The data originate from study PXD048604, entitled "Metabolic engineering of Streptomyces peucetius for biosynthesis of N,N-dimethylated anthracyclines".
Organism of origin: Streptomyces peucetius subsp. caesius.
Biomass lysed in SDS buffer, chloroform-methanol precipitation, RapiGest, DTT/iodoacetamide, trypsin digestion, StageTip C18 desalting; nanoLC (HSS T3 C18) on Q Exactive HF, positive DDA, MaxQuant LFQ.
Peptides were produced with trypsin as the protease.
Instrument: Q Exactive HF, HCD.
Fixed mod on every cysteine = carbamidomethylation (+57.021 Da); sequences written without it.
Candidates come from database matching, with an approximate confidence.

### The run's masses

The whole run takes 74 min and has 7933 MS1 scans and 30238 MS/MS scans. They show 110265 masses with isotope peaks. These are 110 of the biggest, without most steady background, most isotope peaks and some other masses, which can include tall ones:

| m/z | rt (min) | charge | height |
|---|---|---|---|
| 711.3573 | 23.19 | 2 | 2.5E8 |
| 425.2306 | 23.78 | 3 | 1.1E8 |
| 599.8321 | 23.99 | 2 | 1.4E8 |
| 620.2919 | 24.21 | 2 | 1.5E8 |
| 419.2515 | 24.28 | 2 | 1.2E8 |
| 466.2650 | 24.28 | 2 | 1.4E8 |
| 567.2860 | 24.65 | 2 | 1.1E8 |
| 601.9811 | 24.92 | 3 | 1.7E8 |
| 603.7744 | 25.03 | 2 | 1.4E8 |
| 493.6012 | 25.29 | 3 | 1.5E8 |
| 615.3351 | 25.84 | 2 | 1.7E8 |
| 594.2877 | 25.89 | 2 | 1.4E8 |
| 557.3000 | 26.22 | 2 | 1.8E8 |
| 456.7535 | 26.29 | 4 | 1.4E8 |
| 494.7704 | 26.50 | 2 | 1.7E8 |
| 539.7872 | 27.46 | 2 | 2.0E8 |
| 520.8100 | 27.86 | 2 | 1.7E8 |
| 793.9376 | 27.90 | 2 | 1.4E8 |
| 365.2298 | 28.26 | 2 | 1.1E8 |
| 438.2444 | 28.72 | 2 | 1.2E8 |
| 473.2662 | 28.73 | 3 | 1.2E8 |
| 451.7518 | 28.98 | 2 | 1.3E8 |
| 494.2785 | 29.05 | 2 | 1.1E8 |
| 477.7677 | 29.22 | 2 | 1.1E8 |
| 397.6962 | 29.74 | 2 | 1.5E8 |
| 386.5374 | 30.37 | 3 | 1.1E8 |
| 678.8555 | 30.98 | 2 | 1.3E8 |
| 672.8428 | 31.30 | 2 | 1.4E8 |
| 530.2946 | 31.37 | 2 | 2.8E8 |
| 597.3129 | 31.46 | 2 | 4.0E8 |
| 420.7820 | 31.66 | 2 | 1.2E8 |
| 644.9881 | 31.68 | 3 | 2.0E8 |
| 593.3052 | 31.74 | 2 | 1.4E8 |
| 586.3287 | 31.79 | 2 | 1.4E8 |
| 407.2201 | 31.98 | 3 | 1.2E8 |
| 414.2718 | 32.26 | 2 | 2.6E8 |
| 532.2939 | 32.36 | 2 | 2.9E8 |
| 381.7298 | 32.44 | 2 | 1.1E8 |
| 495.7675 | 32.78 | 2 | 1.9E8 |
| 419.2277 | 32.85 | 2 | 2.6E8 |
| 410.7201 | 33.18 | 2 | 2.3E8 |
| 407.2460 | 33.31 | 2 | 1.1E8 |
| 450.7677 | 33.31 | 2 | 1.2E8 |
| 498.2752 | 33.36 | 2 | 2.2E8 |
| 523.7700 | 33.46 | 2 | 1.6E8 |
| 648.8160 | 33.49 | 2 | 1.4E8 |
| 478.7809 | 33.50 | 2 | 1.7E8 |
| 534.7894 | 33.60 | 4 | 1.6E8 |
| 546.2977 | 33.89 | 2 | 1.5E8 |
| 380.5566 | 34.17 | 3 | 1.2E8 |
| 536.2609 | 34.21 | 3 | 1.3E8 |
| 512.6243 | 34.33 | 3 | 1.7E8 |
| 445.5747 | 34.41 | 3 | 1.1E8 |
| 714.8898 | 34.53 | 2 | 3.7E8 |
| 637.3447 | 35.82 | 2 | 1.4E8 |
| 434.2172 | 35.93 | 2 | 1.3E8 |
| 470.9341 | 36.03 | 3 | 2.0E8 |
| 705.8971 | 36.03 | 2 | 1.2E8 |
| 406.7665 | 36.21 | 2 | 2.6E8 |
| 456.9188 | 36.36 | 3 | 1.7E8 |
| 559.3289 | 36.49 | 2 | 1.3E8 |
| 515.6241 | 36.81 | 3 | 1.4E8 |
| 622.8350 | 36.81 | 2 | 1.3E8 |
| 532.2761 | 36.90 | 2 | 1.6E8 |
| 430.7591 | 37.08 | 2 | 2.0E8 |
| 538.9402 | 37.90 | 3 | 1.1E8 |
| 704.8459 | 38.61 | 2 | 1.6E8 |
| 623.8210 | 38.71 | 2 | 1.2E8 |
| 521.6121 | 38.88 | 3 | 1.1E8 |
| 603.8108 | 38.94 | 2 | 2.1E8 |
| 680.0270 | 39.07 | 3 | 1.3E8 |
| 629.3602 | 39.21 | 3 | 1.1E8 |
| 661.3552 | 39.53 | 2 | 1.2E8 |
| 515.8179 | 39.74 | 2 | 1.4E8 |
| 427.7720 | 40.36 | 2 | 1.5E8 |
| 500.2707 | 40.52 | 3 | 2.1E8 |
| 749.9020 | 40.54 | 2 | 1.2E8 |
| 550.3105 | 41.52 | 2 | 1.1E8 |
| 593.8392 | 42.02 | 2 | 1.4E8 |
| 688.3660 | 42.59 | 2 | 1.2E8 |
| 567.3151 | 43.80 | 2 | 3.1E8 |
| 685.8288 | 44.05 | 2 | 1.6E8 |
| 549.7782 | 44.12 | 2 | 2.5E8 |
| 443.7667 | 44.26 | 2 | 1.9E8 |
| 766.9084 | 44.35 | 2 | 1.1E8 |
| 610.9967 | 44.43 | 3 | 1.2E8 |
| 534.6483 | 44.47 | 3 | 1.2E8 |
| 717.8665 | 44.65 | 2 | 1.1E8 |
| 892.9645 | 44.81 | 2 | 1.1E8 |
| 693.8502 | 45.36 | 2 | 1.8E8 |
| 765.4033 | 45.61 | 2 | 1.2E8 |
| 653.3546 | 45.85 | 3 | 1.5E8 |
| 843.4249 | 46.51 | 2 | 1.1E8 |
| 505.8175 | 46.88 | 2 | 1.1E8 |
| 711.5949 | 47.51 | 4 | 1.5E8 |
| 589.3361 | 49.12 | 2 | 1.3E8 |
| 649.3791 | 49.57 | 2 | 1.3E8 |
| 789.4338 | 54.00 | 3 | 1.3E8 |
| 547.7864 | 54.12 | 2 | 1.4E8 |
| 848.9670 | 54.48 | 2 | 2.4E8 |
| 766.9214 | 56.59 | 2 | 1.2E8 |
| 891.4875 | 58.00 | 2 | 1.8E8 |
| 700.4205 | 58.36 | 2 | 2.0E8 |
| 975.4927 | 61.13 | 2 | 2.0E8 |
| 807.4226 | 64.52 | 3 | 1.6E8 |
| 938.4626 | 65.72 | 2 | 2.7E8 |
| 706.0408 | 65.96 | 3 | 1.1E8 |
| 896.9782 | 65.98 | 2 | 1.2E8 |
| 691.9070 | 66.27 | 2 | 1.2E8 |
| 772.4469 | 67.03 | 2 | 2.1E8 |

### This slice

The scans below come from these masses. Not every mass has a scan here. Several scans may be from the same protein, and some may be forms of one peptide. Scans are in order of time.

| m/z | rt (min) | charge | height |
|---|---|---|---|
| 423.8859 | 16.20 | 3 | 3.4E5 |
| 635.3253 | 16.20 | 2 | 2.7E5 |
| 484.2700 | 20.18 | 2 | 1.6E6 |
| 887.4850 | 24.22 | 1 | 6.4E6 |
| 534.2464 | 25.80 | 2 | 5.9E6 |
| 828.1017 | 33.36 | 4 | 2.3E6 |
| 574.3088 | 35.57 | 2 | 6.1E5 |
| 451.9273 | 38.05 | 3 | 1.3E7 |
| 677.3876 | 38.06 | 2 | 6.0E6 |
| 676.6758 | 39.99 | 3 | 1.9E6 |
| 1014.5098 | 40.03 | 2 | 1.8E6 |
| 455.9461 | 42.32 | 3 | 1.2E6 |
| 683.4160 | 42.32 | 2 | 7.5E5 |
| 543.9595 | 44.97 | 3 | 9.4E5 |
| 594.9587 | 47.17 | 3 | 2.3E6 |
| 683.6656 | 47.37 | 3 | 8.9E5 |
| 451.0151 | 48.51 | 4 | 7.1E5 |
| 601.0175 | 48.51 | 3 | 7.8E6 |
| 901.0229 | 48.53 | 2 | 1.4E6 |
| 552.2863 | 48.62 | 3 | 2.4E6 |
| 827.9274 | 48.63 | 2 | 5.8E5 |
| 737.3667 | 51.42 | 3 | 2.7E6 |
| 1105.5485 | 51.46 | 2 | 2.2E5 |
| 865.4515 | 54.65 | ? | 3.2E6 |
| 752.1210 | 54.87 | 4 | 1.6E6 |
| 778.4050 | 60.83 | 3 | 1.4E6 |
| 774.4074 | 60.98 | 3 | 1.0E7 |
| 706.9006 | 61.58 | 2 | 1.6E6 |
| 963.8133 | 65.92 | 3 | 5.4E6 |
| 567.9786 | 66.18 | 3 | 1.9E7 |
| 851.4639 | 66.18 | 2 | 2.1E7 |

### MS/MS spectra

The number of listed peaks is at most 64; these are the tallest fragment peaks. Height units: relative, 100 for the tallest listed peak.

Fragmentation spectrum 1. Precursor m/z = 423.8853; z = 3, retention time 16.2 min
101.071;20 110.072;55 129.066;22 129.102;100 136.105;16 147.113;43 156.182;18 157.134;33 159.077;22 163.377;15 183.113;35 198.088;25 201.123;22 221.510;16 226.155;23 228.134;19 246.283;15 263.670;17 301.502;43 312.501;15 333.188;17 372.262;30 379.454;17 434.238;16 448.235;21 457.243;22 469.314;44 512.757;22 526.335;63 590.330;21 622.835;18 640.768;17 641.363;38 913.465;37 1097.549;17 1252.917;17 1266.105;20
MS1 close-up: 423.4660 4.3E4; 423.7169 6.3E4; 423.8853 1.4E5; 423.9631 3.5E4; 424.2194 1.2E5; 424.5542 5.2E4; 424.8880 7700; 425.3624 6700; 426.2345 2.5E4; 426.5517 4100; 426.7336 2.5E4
Interpretation: AGVEGGGTDGPPKK
Assignment confidence: 99%
Ions assigned: 101.071: a2; 129.066: b2; 129.102: y1-H2O; 147.113: y1; 228.134: b3; 263.670: y5^2+; 372.262: y3; 448.235: y10-H2O^2+; 457.243: y10^2+; 469.314: y4; 512.757: y11-H2O^2+; 526.335: y5; 641.363: y6

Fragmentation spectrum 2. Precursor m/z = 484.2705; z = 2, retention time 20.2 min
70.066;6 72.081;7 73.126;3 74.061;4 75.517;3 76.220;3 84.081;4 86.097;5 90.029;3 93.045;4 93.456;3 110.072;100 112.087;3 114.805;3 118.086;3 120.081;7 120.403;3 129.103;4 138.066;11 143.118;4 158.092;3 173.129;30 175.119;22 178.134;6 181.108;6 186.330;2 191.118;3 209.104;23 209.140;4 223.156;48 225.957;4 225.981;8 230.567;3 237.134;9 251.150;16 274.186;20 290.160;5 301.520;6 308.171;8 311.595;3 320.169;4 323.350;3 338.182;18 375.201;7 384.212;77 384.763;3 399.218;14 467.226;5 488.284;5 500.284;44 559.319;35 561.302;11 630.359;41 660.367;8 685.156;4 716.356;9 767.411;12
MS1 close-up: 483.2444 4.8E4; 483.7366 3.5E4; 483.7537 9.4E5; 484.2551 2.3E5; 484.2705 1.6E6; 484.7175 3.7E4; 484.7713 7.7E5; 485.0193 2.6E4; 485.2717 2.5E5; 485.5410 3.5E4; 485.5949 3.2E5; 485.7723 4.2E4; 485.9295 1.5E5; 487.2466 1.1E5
Interpretation: TVHAALAER
Assignment confidence: 99%
Ions assigned: 72.081: immonium V; 74.061: a1; 86.097: immonium L/I; 110.072: immonium H; 112.087: immonium R-NH3; 158.092: y1-NH3; 173.129: a2; 175.119: y1; 181.108: int HA-CO; 209.104: int HA; 209.140: int VH-CO; 237.134: int VH; 308.171: int VHA; 320.169: b3-H2O; 338.182: b3; 375.201: y3; 384.212: y7^2+; 488.284: y4; 559.319: y5; 630.359: y6; 767.411: y7

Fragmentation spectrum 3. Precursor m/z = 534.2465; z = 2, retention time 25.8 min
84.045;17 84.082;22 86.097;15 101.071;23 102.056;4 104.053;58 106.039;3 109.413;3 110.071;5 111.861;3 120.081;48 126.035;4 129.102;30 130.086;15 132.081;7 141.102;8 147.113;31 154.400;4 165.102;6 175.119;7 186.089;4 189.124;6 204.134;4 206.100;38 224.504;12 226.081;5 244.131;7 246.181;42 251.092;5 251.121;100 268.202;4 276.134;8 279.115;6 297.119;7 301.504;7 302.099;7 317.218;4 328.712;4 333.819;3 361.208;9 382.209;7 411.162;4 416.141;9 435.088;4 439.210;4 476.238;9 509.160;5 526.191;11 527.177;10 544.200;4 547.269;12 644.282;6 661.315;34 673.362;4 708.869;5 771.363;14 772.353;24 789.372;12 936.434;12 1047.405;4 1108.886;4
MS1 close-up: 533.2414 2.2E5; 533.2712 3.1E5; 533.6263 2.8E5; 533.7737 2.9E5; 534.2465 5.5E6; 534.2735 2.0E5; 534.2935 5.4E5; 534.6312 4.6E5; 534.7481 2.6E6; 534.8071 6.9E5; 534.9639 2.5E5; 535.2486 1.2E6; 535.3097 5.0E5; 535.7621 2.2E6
Interpretation: MFQNADDVK
Assignment confidence: 99%
Ions assigned: 84.045: immonium Q-NH3; 84.082: immonium K-NH3; 101.071: immonium Q; 104.053: immonium M; 120.081: immonium F; 129.102: y1-H2O; 130.086: y1-NH3; 147.113: y1; 246.181: y2; 251.121: a2; 276.134: int FQ; 279.115: b2; 302.099: int ADD; 361.208: y3; 416.141: int NADD; 476.238: y4; 547.269: y5; 644.282: y6-NH3; 661.315: y6; 771.363: y7-H2O; 772.353: y7-NH3; 789.372: y7; 936.434: y8

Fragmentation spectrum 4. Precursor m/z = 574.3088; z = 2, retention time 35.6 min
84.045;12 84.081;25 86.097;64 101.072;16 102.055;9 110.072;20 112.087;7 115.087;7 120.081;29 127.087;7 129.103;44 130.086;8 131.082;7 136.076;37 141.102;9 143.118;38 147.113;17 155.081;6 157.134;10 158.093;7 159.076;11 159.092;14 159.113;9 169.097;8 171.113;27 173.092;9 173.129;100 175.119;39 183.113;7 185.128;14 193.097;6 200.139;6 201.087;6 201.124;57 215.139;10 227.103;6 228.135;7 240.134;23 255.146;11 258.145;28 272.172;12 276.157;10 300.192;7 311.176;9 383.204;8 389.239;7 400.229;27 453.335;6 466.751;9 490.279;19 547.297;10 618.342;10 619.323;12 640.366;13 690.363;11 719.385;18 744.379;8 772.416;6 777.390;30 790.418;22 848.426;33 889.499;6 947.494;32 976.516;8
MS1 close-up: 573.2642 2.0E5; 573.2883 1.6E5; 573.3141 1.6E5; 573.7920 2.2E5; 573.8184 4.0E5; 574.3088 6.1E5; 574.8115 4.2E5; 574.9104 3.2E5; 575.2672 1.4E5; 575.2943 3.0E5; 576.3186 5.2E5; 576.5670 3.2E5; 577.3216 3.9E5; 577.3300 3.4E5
Interpretation: unknown
Several fragments fit a peptide of similar m/z: VASVATAFPAGR [z=2] - 171.113: b2; 175.119: y1; 258.145: b3; 400.229: y4; 547.297: y5; 719.385: y7; 790.418: y8; 976.516: y10

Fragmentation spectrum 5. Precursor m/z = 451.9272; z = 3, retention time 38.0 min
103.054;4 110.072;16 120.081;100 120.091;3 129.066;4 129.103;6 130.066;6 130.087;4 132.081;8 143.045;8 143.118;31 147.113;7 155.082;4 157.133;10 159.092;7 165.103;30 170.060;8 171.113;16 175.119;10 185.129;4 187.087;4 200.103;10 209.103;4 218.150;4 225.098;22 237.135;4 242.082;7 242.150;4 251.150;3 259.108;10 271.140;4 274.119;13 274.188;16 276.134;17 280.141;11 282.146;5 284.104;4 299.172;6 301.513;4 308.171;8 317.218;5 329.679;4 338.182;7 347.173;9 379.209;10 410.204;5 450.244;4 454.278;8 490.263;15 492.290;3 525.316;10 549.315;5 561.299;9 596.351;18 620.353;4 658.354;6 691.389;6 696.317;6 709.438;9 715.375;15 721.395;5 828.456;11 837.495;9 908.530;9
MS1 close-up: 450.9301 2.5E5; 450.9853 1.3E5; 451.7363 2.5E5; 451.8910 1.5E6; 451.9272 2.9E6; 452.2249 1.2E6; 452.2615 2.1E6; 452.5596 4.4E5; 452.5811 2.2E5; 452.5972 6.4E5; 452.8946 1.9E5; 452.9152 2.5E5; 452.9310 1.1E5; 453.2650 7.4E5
Interpretation: FQAVAGALAAHVAK
Assignment confidence: 99%
Ions assigned: 110.072: immonium H; 120.081: immonium F; 129.103: y1-H2O; 130.087: y1-NH3; 147.113: y1; 200.103: int AGA; 218.150: y2; 242.150: int AVA; 259.108: b2-NH3; 276.134: b2; 280.141: int AAH; 299.172: int QAV; 308.171: int AHV; 317.218: y3; 347.173: b3; 379.209: int AAHV; 454.278: y4; 525.316: y5; 596.351: y6; 709.438: y7; 837.495: y9; 908.530: y10

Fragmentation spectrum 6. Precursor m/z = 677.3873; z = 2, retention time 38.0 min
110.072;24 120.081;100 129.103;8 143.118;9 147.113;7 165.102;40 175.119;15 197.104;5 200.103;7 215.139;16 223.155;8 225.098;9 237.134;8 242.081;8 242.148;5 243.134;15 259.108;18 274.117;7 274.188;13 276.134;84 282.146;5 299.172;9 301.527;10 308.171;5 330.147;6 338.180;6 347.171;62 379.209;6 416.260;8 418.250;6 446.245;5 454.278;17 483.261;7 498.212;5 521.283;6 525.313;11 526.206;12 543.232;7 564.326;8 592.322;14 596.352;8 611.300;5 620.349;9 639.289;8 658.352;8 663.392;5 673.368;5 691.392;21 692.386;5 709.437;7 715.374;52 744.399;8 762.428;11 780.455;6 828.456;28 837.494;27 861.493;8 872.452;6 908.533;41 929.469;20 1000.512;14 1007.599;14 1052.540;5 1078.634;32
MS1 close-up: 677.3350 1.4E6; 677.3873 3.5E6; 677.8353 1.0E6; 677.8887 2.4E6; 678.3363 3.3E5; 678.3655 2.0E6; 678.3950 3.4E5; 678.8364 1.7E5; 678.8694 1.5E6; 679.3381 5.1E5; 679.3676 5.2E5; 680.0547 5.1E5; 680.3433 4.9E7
The same neutral mass as scan 5, at another charge and at about the same time. Shared peaks include that scan's b3, y1, y4, y5, y6, y7, y9 and y10.
Interpretation: FQAVAGALAAHVAK
Assignment confidence: 99%
Ions assigned: 110.072: immonium H; 120.081: immonium F; 129.103: y1-H2O; 147.113: y1; 200.103: int QA; 237.134: int HV; 242.148: int AVA; 259.108: b2-NH3; 276.134: b2; 299.172: int QAV; 308.171: int AHV; 330.147: b3-NH3; 347.171: b3; 379.209: int AAHV; 454.278: y4; 525.313: y5; 596.352: y6; 709.437: y7; 837.494: y9; 908.533: y10; 1007.599: y11; 1078.634: y12

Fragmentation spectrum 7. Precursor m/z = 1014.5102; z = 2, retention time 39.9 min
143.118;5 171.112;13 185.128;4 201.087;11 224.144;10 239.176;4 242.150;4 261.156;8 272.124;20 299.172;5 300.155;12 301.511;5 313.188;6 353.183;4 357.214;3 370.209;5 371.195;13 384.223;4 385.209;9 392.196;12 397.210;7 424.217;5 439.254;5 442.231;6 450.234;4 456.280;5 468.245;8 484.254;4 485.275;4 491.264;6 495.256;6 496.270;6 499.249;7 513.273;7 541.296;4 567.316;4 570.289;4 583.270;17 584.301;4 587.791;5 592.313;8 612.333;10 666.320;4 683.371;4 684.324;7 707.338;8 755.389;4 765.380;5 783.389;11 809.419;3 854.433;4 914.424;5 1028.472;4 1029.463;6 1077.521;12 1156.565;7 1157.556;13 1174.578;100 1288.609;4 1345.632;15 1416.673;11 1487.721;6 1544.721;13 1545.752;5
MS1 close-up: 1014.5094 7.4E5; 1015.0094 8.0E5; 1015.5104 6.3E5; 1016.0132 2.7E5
Interpretation: VAEALGAAGNPPSSVDTVMNK
Assignment confidence: 99%
Ions assigned: 143.118: a2; 171.112: b2; 185.128: int AL; 201.087: int AE; 242.150: int ALG; 261.156: y2; 272.124: int AEA; 300.155: b3; 313.188: int ALGA; 353.183: b4-H2O; 371.195: b4; 385.209: int AEAL; 392.196: y3; 468.245: int PPSSV; 491.264: y4; 541.296: b6; 583.270: int PPSSVD; 587.791: y11^2+; 592.313: y5; 612.333: b7; 683.371: b8; 707.338: y6; 854.433: b10; 1077.521: y10; 1156.565: y11-H2O; 1157.556: y11-NH3; 1174.578: y11; 1288.609: y12; 1345.632: y13; 1416.673: y14; 1487.721: y15; 1544.721: y16

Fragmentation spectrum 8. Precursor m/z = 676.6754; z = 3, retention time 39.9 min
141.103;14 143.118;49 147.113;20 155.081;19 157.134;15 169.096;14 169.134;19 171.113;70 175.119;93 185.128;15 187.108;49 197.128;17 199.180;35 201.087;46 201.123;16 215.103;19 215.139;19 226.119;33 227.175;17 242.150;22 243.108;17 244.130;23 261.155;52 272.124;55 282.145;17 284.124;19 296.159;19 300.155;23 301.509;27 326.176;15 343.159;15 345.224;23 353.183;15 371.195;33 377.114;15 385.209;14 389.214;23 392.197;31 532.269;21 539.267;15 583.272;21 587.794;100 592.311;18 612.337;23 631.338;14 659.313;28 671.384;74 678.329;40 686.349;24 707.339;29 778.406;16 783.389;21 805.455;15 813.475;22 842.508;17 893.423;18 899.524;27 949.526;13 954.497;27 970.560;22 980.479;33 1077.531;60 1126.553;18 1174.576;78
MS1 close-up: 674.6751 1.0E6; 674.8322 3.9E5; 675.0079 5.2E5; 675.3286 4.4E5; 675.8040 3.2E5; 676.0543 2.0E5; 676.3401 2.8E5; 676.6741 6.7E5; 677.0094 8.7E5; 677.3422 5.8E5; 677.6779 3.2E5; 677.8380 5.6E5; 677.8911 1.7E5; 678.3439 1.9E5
The same neutral mass as scan 7, at another charge and at about the same time. Shared peaks include that scan's b7, y2, y3, y5, y6, y10, y11 and y11^2+.
Interpretation: VAEALGAAGNPPSSVDTVMNK
Assignment confidence: 99%
Ions assigned: 143.118: a2; 147.113: y1; 171.113: b2; 242.150: int ALG; 243.108: int AGN; 244.130: y2-NH3; 261.155: y2; 272.124: int AEA; 282.145: b3-H2O; 300.155: b3; 353.183: b4-H2O; 371.195: b4; 385.209: int AEAL; 392.197: y3; 539.267: y10^2+; 583.272: int PPSSVD; 587.794: y11^2+; 592.311: y5; 612.337: b7; 707.339: y6; 980.479: y9; 1077.531: y10; 1174.576: y11

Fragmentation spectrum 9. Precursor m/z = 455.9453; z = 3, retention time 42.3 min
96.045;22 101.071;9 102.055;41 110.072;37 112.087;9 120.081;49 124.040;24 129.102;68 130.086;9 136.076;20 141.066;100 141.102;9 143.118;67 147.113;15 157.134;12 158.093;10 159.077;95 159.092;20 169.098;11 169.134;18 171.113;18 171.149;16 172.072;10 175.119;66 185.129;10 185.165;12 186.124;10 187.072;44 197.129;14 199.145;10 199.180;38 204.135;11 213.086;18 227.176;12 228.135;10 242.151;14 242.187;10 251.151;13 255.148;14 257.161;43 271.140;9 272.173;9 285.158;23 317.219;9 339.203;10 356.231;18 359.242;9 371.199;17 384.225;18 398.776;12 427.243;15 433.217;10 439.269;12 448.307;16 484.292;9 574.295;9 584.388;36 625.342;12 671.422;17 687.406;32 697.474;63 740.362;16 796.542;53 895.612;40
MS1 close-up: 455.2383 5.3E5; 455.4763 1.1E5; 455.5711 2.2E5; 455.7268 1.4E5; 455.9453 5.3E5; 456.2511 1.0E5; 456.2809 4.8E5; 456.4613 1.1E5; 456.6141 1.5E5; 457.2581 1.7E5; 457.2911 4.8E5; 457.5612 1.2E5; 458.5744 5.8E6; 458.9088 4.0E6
Interpretation: GEGGGIVVLKPLAR
Assignment confidence: 99%
Ions assigned: 102.055: immonium E; 112.087: immonium R-NH3; 158.093: y1-NH3; 159.077: a2; 172.072: int GGG; 175.119: y1; 187.072: b2; 228.135: int GGI; 285.158: int GGGI; 359.242: y3; 398.776: y7^2+; 439.269: y4-NH3; 448.307: y8^2+; 584.388: y5; 697.474: y6; 796.542: y7; 895.612: y8

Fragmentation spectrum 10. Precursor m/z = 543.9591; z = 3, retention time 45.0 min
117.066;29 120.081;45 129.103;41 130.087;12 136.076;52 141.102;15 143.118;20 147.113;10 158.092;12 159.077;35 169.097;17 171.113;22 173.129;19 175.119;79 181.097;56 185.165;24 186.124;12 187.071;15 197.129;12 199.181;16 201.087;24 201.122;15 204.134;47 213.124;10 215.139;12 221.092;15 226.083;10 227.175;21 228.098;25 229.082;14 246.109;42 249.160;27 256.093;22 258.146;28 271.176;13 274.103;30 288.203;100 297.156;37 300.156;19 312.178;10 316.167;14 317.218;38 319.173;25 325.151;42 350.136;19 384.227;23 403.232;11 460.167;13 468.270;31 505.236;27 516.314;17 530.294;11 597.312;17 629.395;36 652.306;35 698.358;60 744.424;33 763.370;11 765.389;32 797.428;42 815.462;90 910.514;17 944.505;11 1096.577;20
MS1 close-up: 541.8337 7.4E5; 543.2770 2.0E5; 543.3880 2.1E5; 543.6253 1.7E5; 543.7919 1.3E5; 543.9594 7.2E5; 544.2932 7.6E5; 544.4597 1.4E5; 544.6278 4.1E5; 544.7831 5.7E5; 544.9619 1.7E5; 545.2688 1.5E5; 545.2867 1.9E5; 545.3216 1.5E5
Interpretation: TGVLYGELVTEGVHR
Assignment confidence: 99%
Ions assigned: 136.076: immonium Y; 158.092: y1-NH3; 159.077: b2; 175.119: y1; 258.146: b3; 300.156: int GEL; 312.178: y2; 350.136: int YGE; 468.270: y4; 597.312: y5; 698.358: y6; 797.428: y7; 910.514: y8; 1096.577: y10

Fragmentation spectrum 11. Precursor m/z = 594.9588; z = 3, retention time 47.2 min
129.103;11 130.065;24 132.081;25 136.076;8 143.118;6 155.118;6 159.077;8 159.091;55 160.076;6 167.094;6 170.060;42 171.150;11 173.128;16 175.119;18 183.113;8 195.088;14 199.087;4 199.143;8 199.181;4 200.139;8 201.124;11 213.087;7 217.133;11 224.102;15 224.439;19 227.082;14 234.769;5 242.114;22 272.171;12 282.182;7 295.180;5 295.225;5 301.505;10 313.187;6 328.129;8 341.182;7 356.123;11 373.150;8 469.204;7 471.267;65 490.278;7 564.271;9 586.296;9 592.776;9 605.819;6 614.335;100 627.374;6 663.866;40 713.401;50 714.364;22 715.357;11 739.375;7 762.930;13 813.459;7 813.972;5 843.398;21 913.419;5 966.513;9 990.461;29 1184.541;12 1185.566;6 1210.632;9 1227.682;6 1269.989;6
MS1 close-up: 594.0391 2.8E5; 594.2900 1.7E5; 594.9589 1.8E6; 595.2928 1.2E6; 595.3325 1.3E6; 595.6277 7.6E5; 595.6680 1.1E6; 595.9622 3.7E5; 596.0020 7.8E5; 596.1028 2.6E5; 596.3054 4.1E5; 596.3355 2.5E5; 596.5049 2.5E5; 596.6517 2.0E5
Interpretation: WGELIGHFEGADGPAAR
Assignment confidence: 99%
Ions assigned: 159.091: immonium W; 175.119: y1; 373.150: b3; 471.267: y5; 564.271: y11^2+; 586.296: y6; 592.776: y12^2+; 714.364: y8; 843.398: y9; 990.461: y10; 1184.541: y12

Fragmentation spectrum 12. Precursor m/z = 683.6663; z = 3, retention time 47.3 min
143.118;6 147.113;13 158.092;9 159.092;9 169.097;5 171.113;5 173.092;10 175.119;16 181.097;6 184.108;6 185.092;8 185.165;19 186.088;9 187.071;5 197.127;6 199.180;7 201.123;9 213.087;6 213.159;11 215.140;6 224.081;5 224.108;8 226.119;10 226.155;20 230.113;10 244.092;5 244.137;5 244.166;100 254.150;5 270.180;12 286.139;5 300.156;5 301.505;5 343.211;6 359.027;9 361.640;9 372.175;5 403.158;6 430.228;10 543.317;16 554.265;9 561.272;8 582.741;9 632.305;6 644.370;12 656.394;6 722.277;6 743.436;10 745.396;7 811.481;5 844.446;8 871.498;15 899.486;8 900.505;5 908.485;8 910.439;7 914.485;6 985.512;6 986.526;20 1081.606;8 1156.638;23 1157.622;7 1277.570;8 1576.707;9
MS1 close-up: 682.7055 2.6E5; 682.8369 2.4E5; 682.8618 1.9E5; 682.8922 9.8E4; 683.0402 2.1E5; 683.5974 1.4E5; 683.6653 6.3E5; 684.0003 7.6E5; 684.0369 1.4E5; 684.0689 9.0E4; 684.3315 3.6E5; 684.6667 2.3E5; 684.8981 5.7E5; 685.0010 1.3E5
Interpretation: GATPQEDHDLAEELLADPK
Assignment confidence: 90%
Ions assigned: 147.113: y1; 226.155: y2-H2O; 230.113: b3; 244.166: y2; 300.156: int DLA; 372.175: int EEL; 430.228: y4; 543.317: y5; 656.394: y6; 722.277: int PQEDHD; 910.439: y16^2+; 914.485: y8; 985.512: y9

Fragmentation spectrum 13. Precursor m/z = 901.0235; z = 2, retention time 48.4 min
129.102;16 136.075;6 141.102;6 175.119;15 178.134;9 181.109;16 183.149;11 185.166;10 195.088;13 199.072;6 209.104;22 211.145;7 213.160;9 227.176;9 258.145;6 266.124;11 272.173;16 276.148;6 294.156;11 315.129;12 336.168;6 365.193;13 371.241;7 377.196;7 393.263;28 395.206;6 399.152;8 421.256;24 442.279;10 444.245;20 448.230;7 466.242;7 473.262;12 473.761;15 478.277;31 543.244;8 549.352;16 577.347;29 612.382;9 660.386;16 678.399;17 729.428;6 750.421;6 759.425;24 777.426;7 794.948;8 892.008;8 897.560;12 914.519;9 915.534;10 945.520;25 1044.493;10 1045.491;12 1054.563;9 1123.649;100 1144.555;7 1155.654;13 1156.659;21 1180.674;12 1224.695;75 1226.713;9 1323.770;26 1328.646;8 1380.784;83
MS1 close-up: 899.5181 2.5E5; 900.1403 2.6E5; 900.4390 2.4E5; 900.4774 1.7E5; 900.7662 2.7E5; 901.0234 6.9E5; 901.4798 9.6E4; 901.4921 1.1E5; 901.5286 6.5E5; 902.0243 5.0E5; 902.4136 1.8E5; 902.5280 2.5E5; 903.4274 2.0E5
Interpretation: LVAHGVTPESVVAVAVPR
Assignment confidence: 99%
Ions assigned: 175.119: y1; 181.109: int AH-CO; 185.166: a2; 195.088: int HG; 209.104: int AH; 213.160: b2; 258.145: int GVT; 266.124: int AHG; 272.173: y2; 294.156: int HGV; 365.193: int VAHG; 371.241: y3; 393.263: a4; 395.206: int HGVT; 421.256: b4; 442.279: y4; 478.277: b5; 549.352: a6; 577.347: b6; 612.382: y6; 660.386: b7-H2O; 678.399: b7; 750.421: y15-H2O^2+; 759.425: y15^2+; 794.948: y16^2+; 892.008: prec-H2O^2+; 897.560: y9; 1123.649: y11; 1224.695: y12; 1323.770: y13; 1380.784: y14

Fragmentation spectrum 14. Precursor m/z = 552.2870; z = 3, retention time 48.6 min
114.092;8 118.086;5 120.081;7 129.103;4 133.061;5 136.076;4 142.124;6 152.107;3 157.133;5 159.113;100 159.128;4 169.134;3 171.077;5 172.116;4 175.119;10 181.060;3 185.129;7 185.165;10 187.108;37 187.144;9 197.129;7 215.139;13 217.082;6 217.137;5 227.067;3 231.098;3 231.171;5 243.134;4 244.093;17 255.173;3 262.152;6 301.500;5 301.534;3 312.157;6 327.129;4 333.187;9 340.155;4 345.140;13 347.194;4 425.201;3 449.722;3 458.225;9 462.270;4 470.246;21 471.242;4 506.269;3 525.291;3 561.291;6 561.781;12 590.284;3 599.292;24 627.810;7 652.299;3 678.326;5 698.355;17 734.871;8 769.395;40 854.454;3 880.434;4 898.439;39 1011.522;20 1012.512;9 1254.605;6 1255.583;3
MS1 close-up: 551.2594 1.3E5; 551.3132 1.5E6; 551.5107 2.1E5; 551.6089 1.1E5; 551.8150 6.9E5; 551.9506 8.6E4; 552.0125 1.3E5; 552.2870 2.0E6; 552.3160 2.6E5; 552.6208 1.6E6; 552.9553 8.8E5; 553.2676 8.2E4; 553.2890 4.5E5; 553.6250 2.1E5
Interpretation: SVLTDQLEAVEHASR
Assignment confidence: 99%
Ions assigned: 159.113: a2; 175.119: y1; 187.108: b2; 187.144: int LT-CO; 197.129: int LT-H2O; 215.139: int LT; 217.082: int TD; 243.134: int LE; 244.093: int DQ; 262.152: y2; 327.129: int TDQ-H2O; 333.187: y3; 345.140: int TDQ; 449.722: y8^2+; 458.225: int LTDQ; 470.246: y4; 506.269: y9^2+; 561.291: y10-H2O^2+; 561.781: y10-NH3^2+; 599.292: y5; 627.810: y11^2+; 678.326: y12^2+; 698.355: y6; 734.871: y13^2+; 769.395: y7; 880.434: y8-H2O; 898.439: y8; 1011.522: y9; 1254.605: y11

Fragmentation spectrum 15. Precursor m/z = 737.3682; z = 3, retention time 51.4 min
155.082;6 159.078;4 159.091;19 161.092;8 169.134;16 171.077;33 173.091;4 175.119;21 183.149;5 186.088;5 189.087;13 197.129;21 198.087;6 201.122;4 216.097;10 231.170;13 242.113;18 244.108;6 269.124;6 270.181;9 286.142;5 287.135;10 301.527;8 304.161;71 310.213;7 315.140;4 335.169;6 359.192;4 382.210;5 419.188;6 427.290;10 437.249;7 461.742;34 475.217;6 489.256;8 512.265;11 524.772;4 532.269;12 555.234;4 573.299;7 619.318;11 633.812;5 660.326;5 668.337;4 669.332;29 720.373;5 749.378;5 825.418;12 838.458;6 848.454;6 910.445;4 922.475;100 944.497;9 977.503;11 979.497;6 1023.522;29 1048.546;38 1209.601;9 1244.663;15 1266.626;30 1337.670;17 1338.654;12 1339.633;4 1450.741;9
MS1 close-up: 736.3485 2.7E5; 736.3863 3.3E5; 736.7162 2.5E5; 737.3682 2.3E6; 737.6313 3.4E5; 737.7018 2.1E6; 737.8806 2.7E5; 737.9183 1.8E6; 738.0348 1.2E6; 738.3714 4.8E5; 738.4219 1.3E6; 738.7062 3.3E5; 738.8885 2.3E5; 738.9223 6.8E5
Interpretation: STANTEGVLAGWTPGVHLDER
Assignment confidence: 99%
Ions assigned: 155.082: int PG; 159.091: immonium W; 161.092: a2; 171.077: b2-H2O; 173.091: int TA; 175.119: y1; 186.088: int AN; 189.087: b2; 198.087: int NT-H2O; 216.097: int NT; 242.113: b3-H2O; 244.108: int GW; 270.181: int GVL; 286.142: int EGV; 287.135: y2-NH3; 304.161: y2; 335.169: y5^2+; 419.188: y3; 461.742: y8^2+; 475.217: b5; 512.265: y9^2+; 532.269: y4; 619.318: int PGVHLD; 633.812: y11^2+; 660.326: y12-H2O^2+; 669.332: y5; 825.418: y7; 910.445: y17-NH3^2+; 922.475: y8; 1023.522: y9; 1209.601: y10; 1266.626: y11; 1337.670: y12; 1450.741: y13

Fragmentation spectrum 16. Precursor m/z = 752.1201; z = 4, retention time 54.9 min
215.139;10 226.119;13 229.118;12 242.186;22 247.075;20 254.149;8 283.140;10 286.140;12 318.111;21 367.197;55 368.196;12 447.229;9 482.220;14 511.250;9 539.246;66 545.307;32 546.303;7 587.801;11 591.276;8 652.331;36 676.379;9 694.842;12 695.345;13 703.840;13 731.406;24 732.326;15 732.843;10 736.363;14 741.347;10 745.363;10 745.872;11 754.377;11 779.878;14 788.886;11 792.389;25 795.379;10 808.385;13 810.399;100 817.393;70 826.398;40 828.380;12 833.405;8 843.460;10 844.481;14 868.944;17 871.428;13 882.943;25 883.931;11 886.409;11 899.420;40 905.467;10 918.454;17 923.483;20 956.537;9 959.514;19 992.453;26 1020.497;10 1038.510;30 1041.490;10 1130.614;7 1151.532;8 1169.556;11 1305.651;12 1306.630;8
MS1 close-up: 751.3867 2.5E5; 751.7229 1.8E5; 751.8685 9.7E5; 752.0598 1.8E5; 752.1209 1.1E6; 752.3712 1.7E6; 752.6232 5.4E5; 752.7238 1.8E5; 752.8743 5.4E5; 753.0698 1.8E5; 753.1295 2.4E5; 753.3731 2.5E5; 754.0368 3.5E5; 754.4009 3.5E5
Interpretation: AVLGPTHPHTYMTTSGLAMDLGTLGDYGK with an M+1 precursor
Assignment confidence: 99%
Ions assigned: 215.139: int TL; 229.118: int DL; 247.075: int MD; 286.140: int DLG; 318.111: int AMD; 367.197: y3; 482.220: y4; 511.250: y10-NH3^2+; 539.246: y5; 587.801: b11^2+; 652.331: y6; 676.379: b7; 694.842: b13-H2O^2+; 695.345: b13-H2O^2+ isotope; 703.840: b13^2+; 736.363: y7-NH3; 745.363: b14-H2O^2+; 754.377: b14^2+; 788.886: b15-H2O^2+; 792.389: y8-H2O; 810.399: y8; 817.393: b16-H2O^2+; 826.398: b16^2+; 882.943: b17^2+; 905.467: y9-H2O; 918.454: b18^2+; 923.483: y9; 1020.497: y10-H2O; 1038.510: y10; 1041.490: b20^2+; 1151.532: y11-H2O; 1169.556: y11; 1305.651: b12

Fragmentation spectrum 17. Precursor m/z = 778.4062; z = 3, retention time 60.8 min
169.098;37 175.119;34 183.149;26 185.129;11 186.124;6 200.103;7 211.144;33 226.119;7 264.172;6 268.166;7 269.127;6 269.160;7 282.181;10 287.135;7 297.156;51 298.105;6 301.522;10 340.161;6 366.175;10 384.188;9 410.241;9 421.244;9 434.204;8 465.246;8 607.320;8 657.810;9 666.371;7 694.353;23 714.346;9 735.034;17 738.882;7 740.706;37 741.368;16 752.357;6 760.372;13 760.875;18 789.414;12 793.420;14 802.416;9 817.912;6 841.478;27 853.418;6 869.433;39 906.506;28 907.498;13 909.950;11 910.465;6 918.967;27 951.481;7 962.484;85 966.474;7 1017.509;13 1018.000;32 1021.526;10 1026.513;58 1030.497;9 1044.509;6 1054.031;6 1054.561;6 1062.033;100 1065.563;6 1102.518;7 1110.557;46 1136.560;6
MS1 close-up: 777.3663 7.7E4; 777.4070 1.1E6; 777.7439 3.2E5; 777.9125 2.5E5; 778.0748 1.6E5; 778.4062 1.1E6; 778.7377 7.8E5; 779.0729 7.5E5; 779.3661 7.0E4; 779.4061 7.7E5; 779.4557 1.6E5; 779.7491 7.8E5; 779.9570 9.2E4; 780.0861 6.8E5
Interpretation: IPAQSVCTAIRDDIVSGVFER
Assignment confidence: 99%
Ions assigned: 169.098: int PA; 175.119: y1; 183.149: a2; 185.129: int AI; 200.103: int AQ; 211.144: b2; 226.119: y3^2+; 264.172: b3-H2O; 282.181: b3; 287.135: y2-NH3; 297.156: int PAQ; 384.188: int PAQS; 410.241: b4; 434.204: y3-NH3; 607.320: y5; 694.353: y6; 714.346: b13^2+; 740.706: y20^3+; 789.414: y14^2+; 793.420: y7; 869.433: y15^2+; 906.506: y8; 918.967: y16^2+; 962.484: y17^2+; 1017.509: y18-H2O^2+; 1018.000: y18-NH3^2+; 1021.526: y9; 1026.513: y18^2+; 1062.033: y19^2+; 1110.557: y20^2+; 1136.560: y10

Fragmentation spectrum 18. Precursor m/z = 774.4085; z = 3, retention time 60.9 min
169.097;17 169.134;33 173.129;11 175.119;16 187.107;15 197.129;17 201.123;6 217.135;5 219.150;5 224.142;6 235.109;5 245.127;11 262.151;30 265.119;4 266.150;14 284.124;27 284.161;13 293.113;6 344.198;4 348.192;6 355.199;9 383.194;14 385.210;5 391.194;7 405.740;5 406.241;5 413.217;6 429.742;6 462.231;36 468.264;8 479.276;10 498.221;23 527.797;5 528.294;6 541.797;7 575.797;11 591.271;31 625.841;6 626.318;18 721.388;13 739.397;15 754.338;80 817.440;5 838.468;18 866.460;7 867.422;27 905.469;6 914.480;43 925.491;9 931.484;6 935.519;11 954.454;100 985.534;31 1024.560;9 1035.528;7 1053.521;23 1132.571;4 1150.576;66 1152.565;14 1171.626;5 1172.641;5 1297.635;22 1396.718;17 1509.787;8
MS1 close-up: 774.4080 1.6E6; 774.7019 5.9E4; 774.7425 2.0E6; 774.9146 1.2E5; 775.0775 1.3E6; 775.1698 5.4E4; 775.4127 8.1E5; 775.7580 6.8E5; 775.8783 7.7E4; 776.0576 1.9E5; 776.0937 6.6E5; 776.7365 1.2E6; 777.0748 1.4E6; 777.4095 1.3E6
Interpretation: unidentified

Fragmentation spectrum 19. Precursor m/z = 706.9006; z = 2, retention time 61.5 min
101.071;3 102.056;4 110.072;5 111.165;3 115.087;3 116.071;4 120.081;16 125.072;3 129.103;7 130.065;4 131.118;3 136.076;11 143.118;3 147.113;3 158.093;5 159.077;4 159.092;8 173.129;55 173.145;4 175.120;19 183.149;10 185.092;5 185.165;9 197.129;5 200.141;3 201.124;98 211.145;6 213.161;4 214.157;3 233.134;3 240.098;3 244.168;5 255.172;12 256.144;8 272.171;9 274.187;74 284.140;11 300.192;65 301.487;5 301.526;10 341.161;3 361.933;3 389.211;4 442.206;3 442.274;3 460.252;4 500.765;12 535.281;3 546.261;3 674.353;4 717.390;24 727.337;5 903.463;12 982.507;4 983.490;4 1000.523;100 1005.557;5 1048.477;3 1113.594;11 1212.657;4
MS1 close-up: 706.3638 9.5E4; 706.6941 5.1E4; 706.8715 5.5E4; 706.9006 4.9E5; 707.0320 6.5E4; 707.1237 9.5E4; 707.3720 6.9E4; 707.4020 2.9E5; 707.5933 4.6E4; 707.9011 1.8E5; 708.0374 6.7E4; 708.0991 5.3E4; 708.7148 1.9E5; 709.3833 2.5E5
Interpretation: SIVLPWGTVADVR
Assignment confidence: 99%
Ions assigned: 158.093: y1-NH3; 159.077: int GT; 159.092: immonium W; 173.129: a2; 175.120: y1; 183.149: int LP-CO; 185.165: int IV-CO; 201.124: b2; 211.145: int LP; 213.161: int IV; 256.144: int PW-CO; 274.187: y2; 284.140: int PW; 300.192: b3; 341.161: int PWG; 389.211: y3; 442.206: int PWGT; 460.252: y4; 500.765: y9^2+; 717.390: y7; 903.463: y8; 982.507: y9-H2O; 983.490: y9-NH3; 1000.523: y9

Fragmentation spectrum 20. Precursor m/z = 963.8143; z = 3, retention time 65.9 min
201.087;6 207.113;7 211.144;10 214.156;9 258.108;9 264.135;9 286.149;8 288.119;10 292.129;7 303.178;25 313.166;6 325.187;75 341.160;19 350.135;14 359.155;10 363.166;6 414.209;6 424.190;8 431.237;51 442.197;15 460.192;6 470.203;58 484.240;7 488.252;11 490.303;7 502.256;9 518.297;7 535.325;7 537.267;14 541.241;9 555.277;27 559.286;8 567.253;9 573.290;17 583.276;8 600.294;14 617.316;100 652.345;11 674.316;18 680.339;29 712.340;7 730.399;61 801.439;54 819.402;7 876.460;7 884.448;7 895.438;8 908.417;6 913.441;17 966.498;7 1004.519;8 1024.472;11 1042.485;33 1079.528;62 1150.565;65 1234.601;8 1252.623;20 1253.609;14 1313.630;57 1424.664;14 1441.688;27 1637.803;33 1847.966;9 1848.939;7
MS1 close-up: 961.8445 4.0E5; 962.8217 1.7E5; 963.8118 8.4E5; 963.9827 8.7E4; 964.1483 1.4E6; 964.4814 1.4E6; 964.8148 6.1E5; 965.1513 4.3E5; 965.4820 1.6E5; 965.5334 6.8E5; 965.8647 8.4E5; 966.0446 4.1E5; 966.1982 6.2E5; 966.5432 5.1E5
Interpretation: LTTGEAPGWEPLPVQYADYALWQQR
Assignment confidence: 99%
Ions assigned: 201.087: int EA; 211.144: int PL; 258.108: int GEA; 264.135: int QY-CO; 286.149: y2-NH3; 288.119: int TGE; 292.129: int QY; 303.178: y2; 325.187: int PVQ; 341.160: int PGW; 350.135: int YAD; 359.155: int TGEA; 363.166: int QYA; 414.209: y3-NH3; 431.237: y3; 470.203: int PGWE; 484.240: b5-H2O; 488.252: int PVQY; 502.256: b5; 535.325: int PLPVQ; 555.277: b6-H2O; 559.286: int PVQYA; 567.253: int PGWEP; 573.290: b6; 600.294: y4-NH3; 617.316: y4; 674.316: int PVQYAD; 680.339: int PGWEPL; 712.340: y11-H2O^2+; 730.399: y5; 801.439: y6; 819.402: y13^2+; 895.438: b9-H2O; 913.441: b9; 1024.472: b10-H2O; 1042.485: b10; 1079.528: y8; 1150.565: y9; 1234.601: b12-H2O; 1252.623: b12; 1313.630: y10; 1424.664: y11-NH3; 1441.688: y11; 1637.803: y13

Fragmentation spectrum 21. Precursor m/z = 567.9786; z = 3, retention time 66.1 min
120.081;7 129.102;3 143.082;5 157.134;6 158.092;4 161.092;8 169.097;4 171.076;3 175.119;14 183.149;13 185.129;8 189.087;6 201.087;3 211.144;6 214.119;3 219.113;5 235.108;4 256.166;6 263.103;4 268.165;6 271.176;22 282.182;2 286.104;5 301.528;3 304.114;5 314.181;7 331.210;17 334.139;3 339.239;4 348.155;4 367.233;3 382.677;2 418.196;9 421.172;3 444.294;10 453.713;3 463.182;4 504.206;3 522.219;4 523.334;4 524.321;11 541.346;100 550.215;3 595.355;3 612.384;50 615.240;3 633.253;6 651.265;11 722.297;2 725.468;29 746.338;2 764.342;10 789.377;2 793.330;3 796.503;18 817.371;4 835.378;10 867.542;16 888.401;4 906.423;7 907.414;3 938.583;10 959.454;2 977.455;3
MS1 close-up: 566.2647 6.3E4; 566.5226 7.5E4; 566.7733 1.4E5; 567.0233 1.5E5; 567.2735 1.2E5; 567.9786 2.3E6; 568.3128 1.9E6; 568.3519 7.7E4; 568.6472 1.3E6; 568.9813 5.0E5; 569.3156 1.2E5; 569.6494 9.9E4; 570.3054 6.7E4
Interpretation: TSDFAEIAAALAPIGVR
Assignment confidence: 99%
Ions assigned: 120.081: immonium F; 143.082: int AA; 157.134: int IA-CO; 158.092: y1-NH3; 161.092: a2; 169.097: int AP; 171.076: b2-H2O; 175.119: y1; 183.149: int PI-CO; 185.129: int IA; 189.087: b2; 201.087: int AE; 211.144: int PI; 214.119: int AAA; 219.113: int FA; 235.108: int DF-CO; 256.166: int IAA; 263.103: int DF; 268.165: int PIG; 271.176: y5^2+; 282.182: int LAP; 286.104: b3-H2O; 304.114: b3; 314.181: y3-NH3; 331.210: y3; 334.139: int DFA; 348.155: int FAE; 367.233: int PIGV; 421.172: int SDFA; 444.294: y4; 463.182: int DFAE; 504.206: b5-H2O; 522.219: b5; 524.321: y5-NH3; 541.346: y5; 595.355: y6-NH3; 612.384: y6; 633.253: b6-H2O; 651.265: b6; 725.468: y7; 746.338: b7-H2O; 764.342: b7; 796.503: y8; 817.371: b8-H2O; 835.378: b8; 867.542: y9; 906.423: b9; 938.583: y10; 959.454: b10-H2O; 977.455: b10

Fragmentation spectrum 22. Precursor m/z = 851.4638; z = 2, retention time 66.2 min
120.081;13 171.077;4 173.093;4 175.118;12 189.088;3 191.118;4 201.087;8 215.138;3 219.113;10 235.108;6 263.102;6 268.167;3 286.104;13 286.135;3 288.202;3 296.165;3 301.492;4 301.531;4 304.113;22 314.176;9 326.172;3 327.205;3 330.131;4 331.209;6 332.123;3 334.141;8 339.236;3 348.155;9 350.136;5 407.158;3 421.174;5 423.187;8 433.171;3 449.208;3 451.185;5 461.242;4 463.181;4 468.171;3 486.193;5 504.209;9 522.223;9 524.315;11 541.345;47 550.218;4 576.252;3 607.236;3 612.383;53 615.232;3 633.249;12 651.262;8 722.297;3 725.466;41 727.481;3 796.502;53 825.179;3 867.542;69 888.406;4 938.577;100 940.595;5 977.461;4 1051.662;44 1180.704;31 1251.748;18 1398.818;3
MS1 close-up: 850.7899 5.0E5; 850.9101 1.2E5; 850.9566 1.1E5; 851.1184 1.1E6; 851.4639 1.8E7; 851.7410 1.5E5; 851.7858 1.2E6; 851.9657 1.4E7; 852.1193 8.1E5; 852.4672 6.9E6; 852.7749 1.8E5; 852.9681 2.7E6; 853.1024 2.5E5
Same neutral mass as scan 21, in a different charge state and at about the same time. Recurring here: that scan's y1, y3, y5, y6, y7, y8, y9 and y10.
Interpretation: TSDFAEIAAALAPIGVR
Assignment confidence: 99%
Ions assigned: 120.081: immonium F; 171.077: b2-H2O; 173.093: int AE-CO; 175.118: y1; 189.088: b2; 191.118: int FA-CO; 201.087: int AE; 219.113: int FA; 235.108: int DF-CO; 263.102: int DF; 268.167: int PIG; 286.104: b3-H2O; 304.113: b3; 327.205: int IAAA; 331.209: y3; 332.123: int SDF-H2O; 334.141: int DFA; 348.155: int FAE; 350.136: int SDF; 421.174: int SDFA; 423.187: a4; 433.171: b4-H2O; 451.185: b4; 461.242: int FAEI; 463.181: int DFAE; 504.209: b5-H2O; 522.223: b5; 524.315: y5-NH3; 541.345: y5; 612.383: y6; 633.249: b6-H2O; 651.262: b6; 725.466: y7; 796.502: y8; 867.542: y9; 888.406: b9-H2O; 938.577: y10; 977.461: b10; 1051.662: y11; 1180.704: y12; 1251.748: y13; 1398.818: y14

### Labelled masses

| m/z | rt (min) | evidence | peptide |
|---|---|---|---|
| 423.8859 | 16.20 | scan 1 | AGVEGGGTDGPPKK |
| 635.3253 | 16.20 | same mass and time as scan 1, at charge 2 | AGVEGGGTDGPPKK |
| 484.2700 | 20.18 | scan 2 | TVHAALAER |
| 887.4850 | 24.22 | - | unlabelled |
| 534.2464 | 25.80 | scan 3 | MFQNADDVK |
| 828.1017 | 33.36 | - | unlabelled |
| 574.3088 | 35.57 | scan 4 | unlabelled |
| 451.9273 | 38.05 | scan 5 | FQAVAGALAAHVAK |
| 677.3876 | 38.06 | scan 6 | FQAVAGALAAHVAK |
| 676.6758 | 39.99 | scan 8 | VAEALGAAGNPPSSVDTVMNK |
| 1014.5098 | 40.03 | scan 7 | VAEALGAAGNPPSSVDTVMNK |
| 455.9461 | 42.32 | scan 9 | GEGGGIVVLKPLAR |
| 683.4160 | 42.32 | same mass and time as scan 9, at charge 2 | GEGGGIVVLKPLAR |
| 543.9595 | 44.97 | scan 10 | TGVLYGELVTEGVHR |
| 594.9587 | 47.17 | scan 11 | WGELIGHFEGADGPAAR |
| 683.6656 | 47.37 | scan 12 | GATPQEDHDLAEELLADPK |
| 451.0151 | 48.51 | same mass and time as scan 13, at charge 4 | LVAHGVTPESVVAVAVPR |
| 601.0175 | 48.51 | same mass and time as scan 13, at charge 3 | LVAHGVTPESVVAVAVPR |
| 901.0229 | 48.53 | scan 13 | LVAHGVTPESVVAVAVPR |
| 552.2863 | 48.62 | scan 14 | SVLTDQLEAVEHASR |
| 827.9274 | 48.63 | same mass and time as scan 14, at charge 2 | SVLTDQLEAVEHASR |
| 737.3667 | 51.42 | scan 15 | STANTEGVLAGWTPGVHLDER |
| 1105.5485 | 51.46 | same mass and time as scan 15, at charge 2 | STANTEGVLAGWTPGVHLDER |
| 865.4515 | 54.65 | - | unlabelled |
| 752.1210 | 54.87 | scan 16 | AVLGPTHPHTYMTTSGLAMDLGTLGDYGK with an M+1 precursor |
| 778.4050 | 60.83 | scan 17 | IPAQSVCTAIRDDIVSGVFER |
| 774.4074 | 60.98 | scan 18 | unlabelled |
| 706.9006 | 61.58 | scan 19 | SIVLPWGTVADVR |
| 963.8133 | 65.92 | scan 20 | LTTGEAPGWEPLPVQYADYALWQQR |
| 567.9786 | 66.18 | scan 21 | TSDFAEIAAALAPIGVR |
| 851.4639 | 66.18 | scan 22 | TSDFAEIAAALAPIGVR |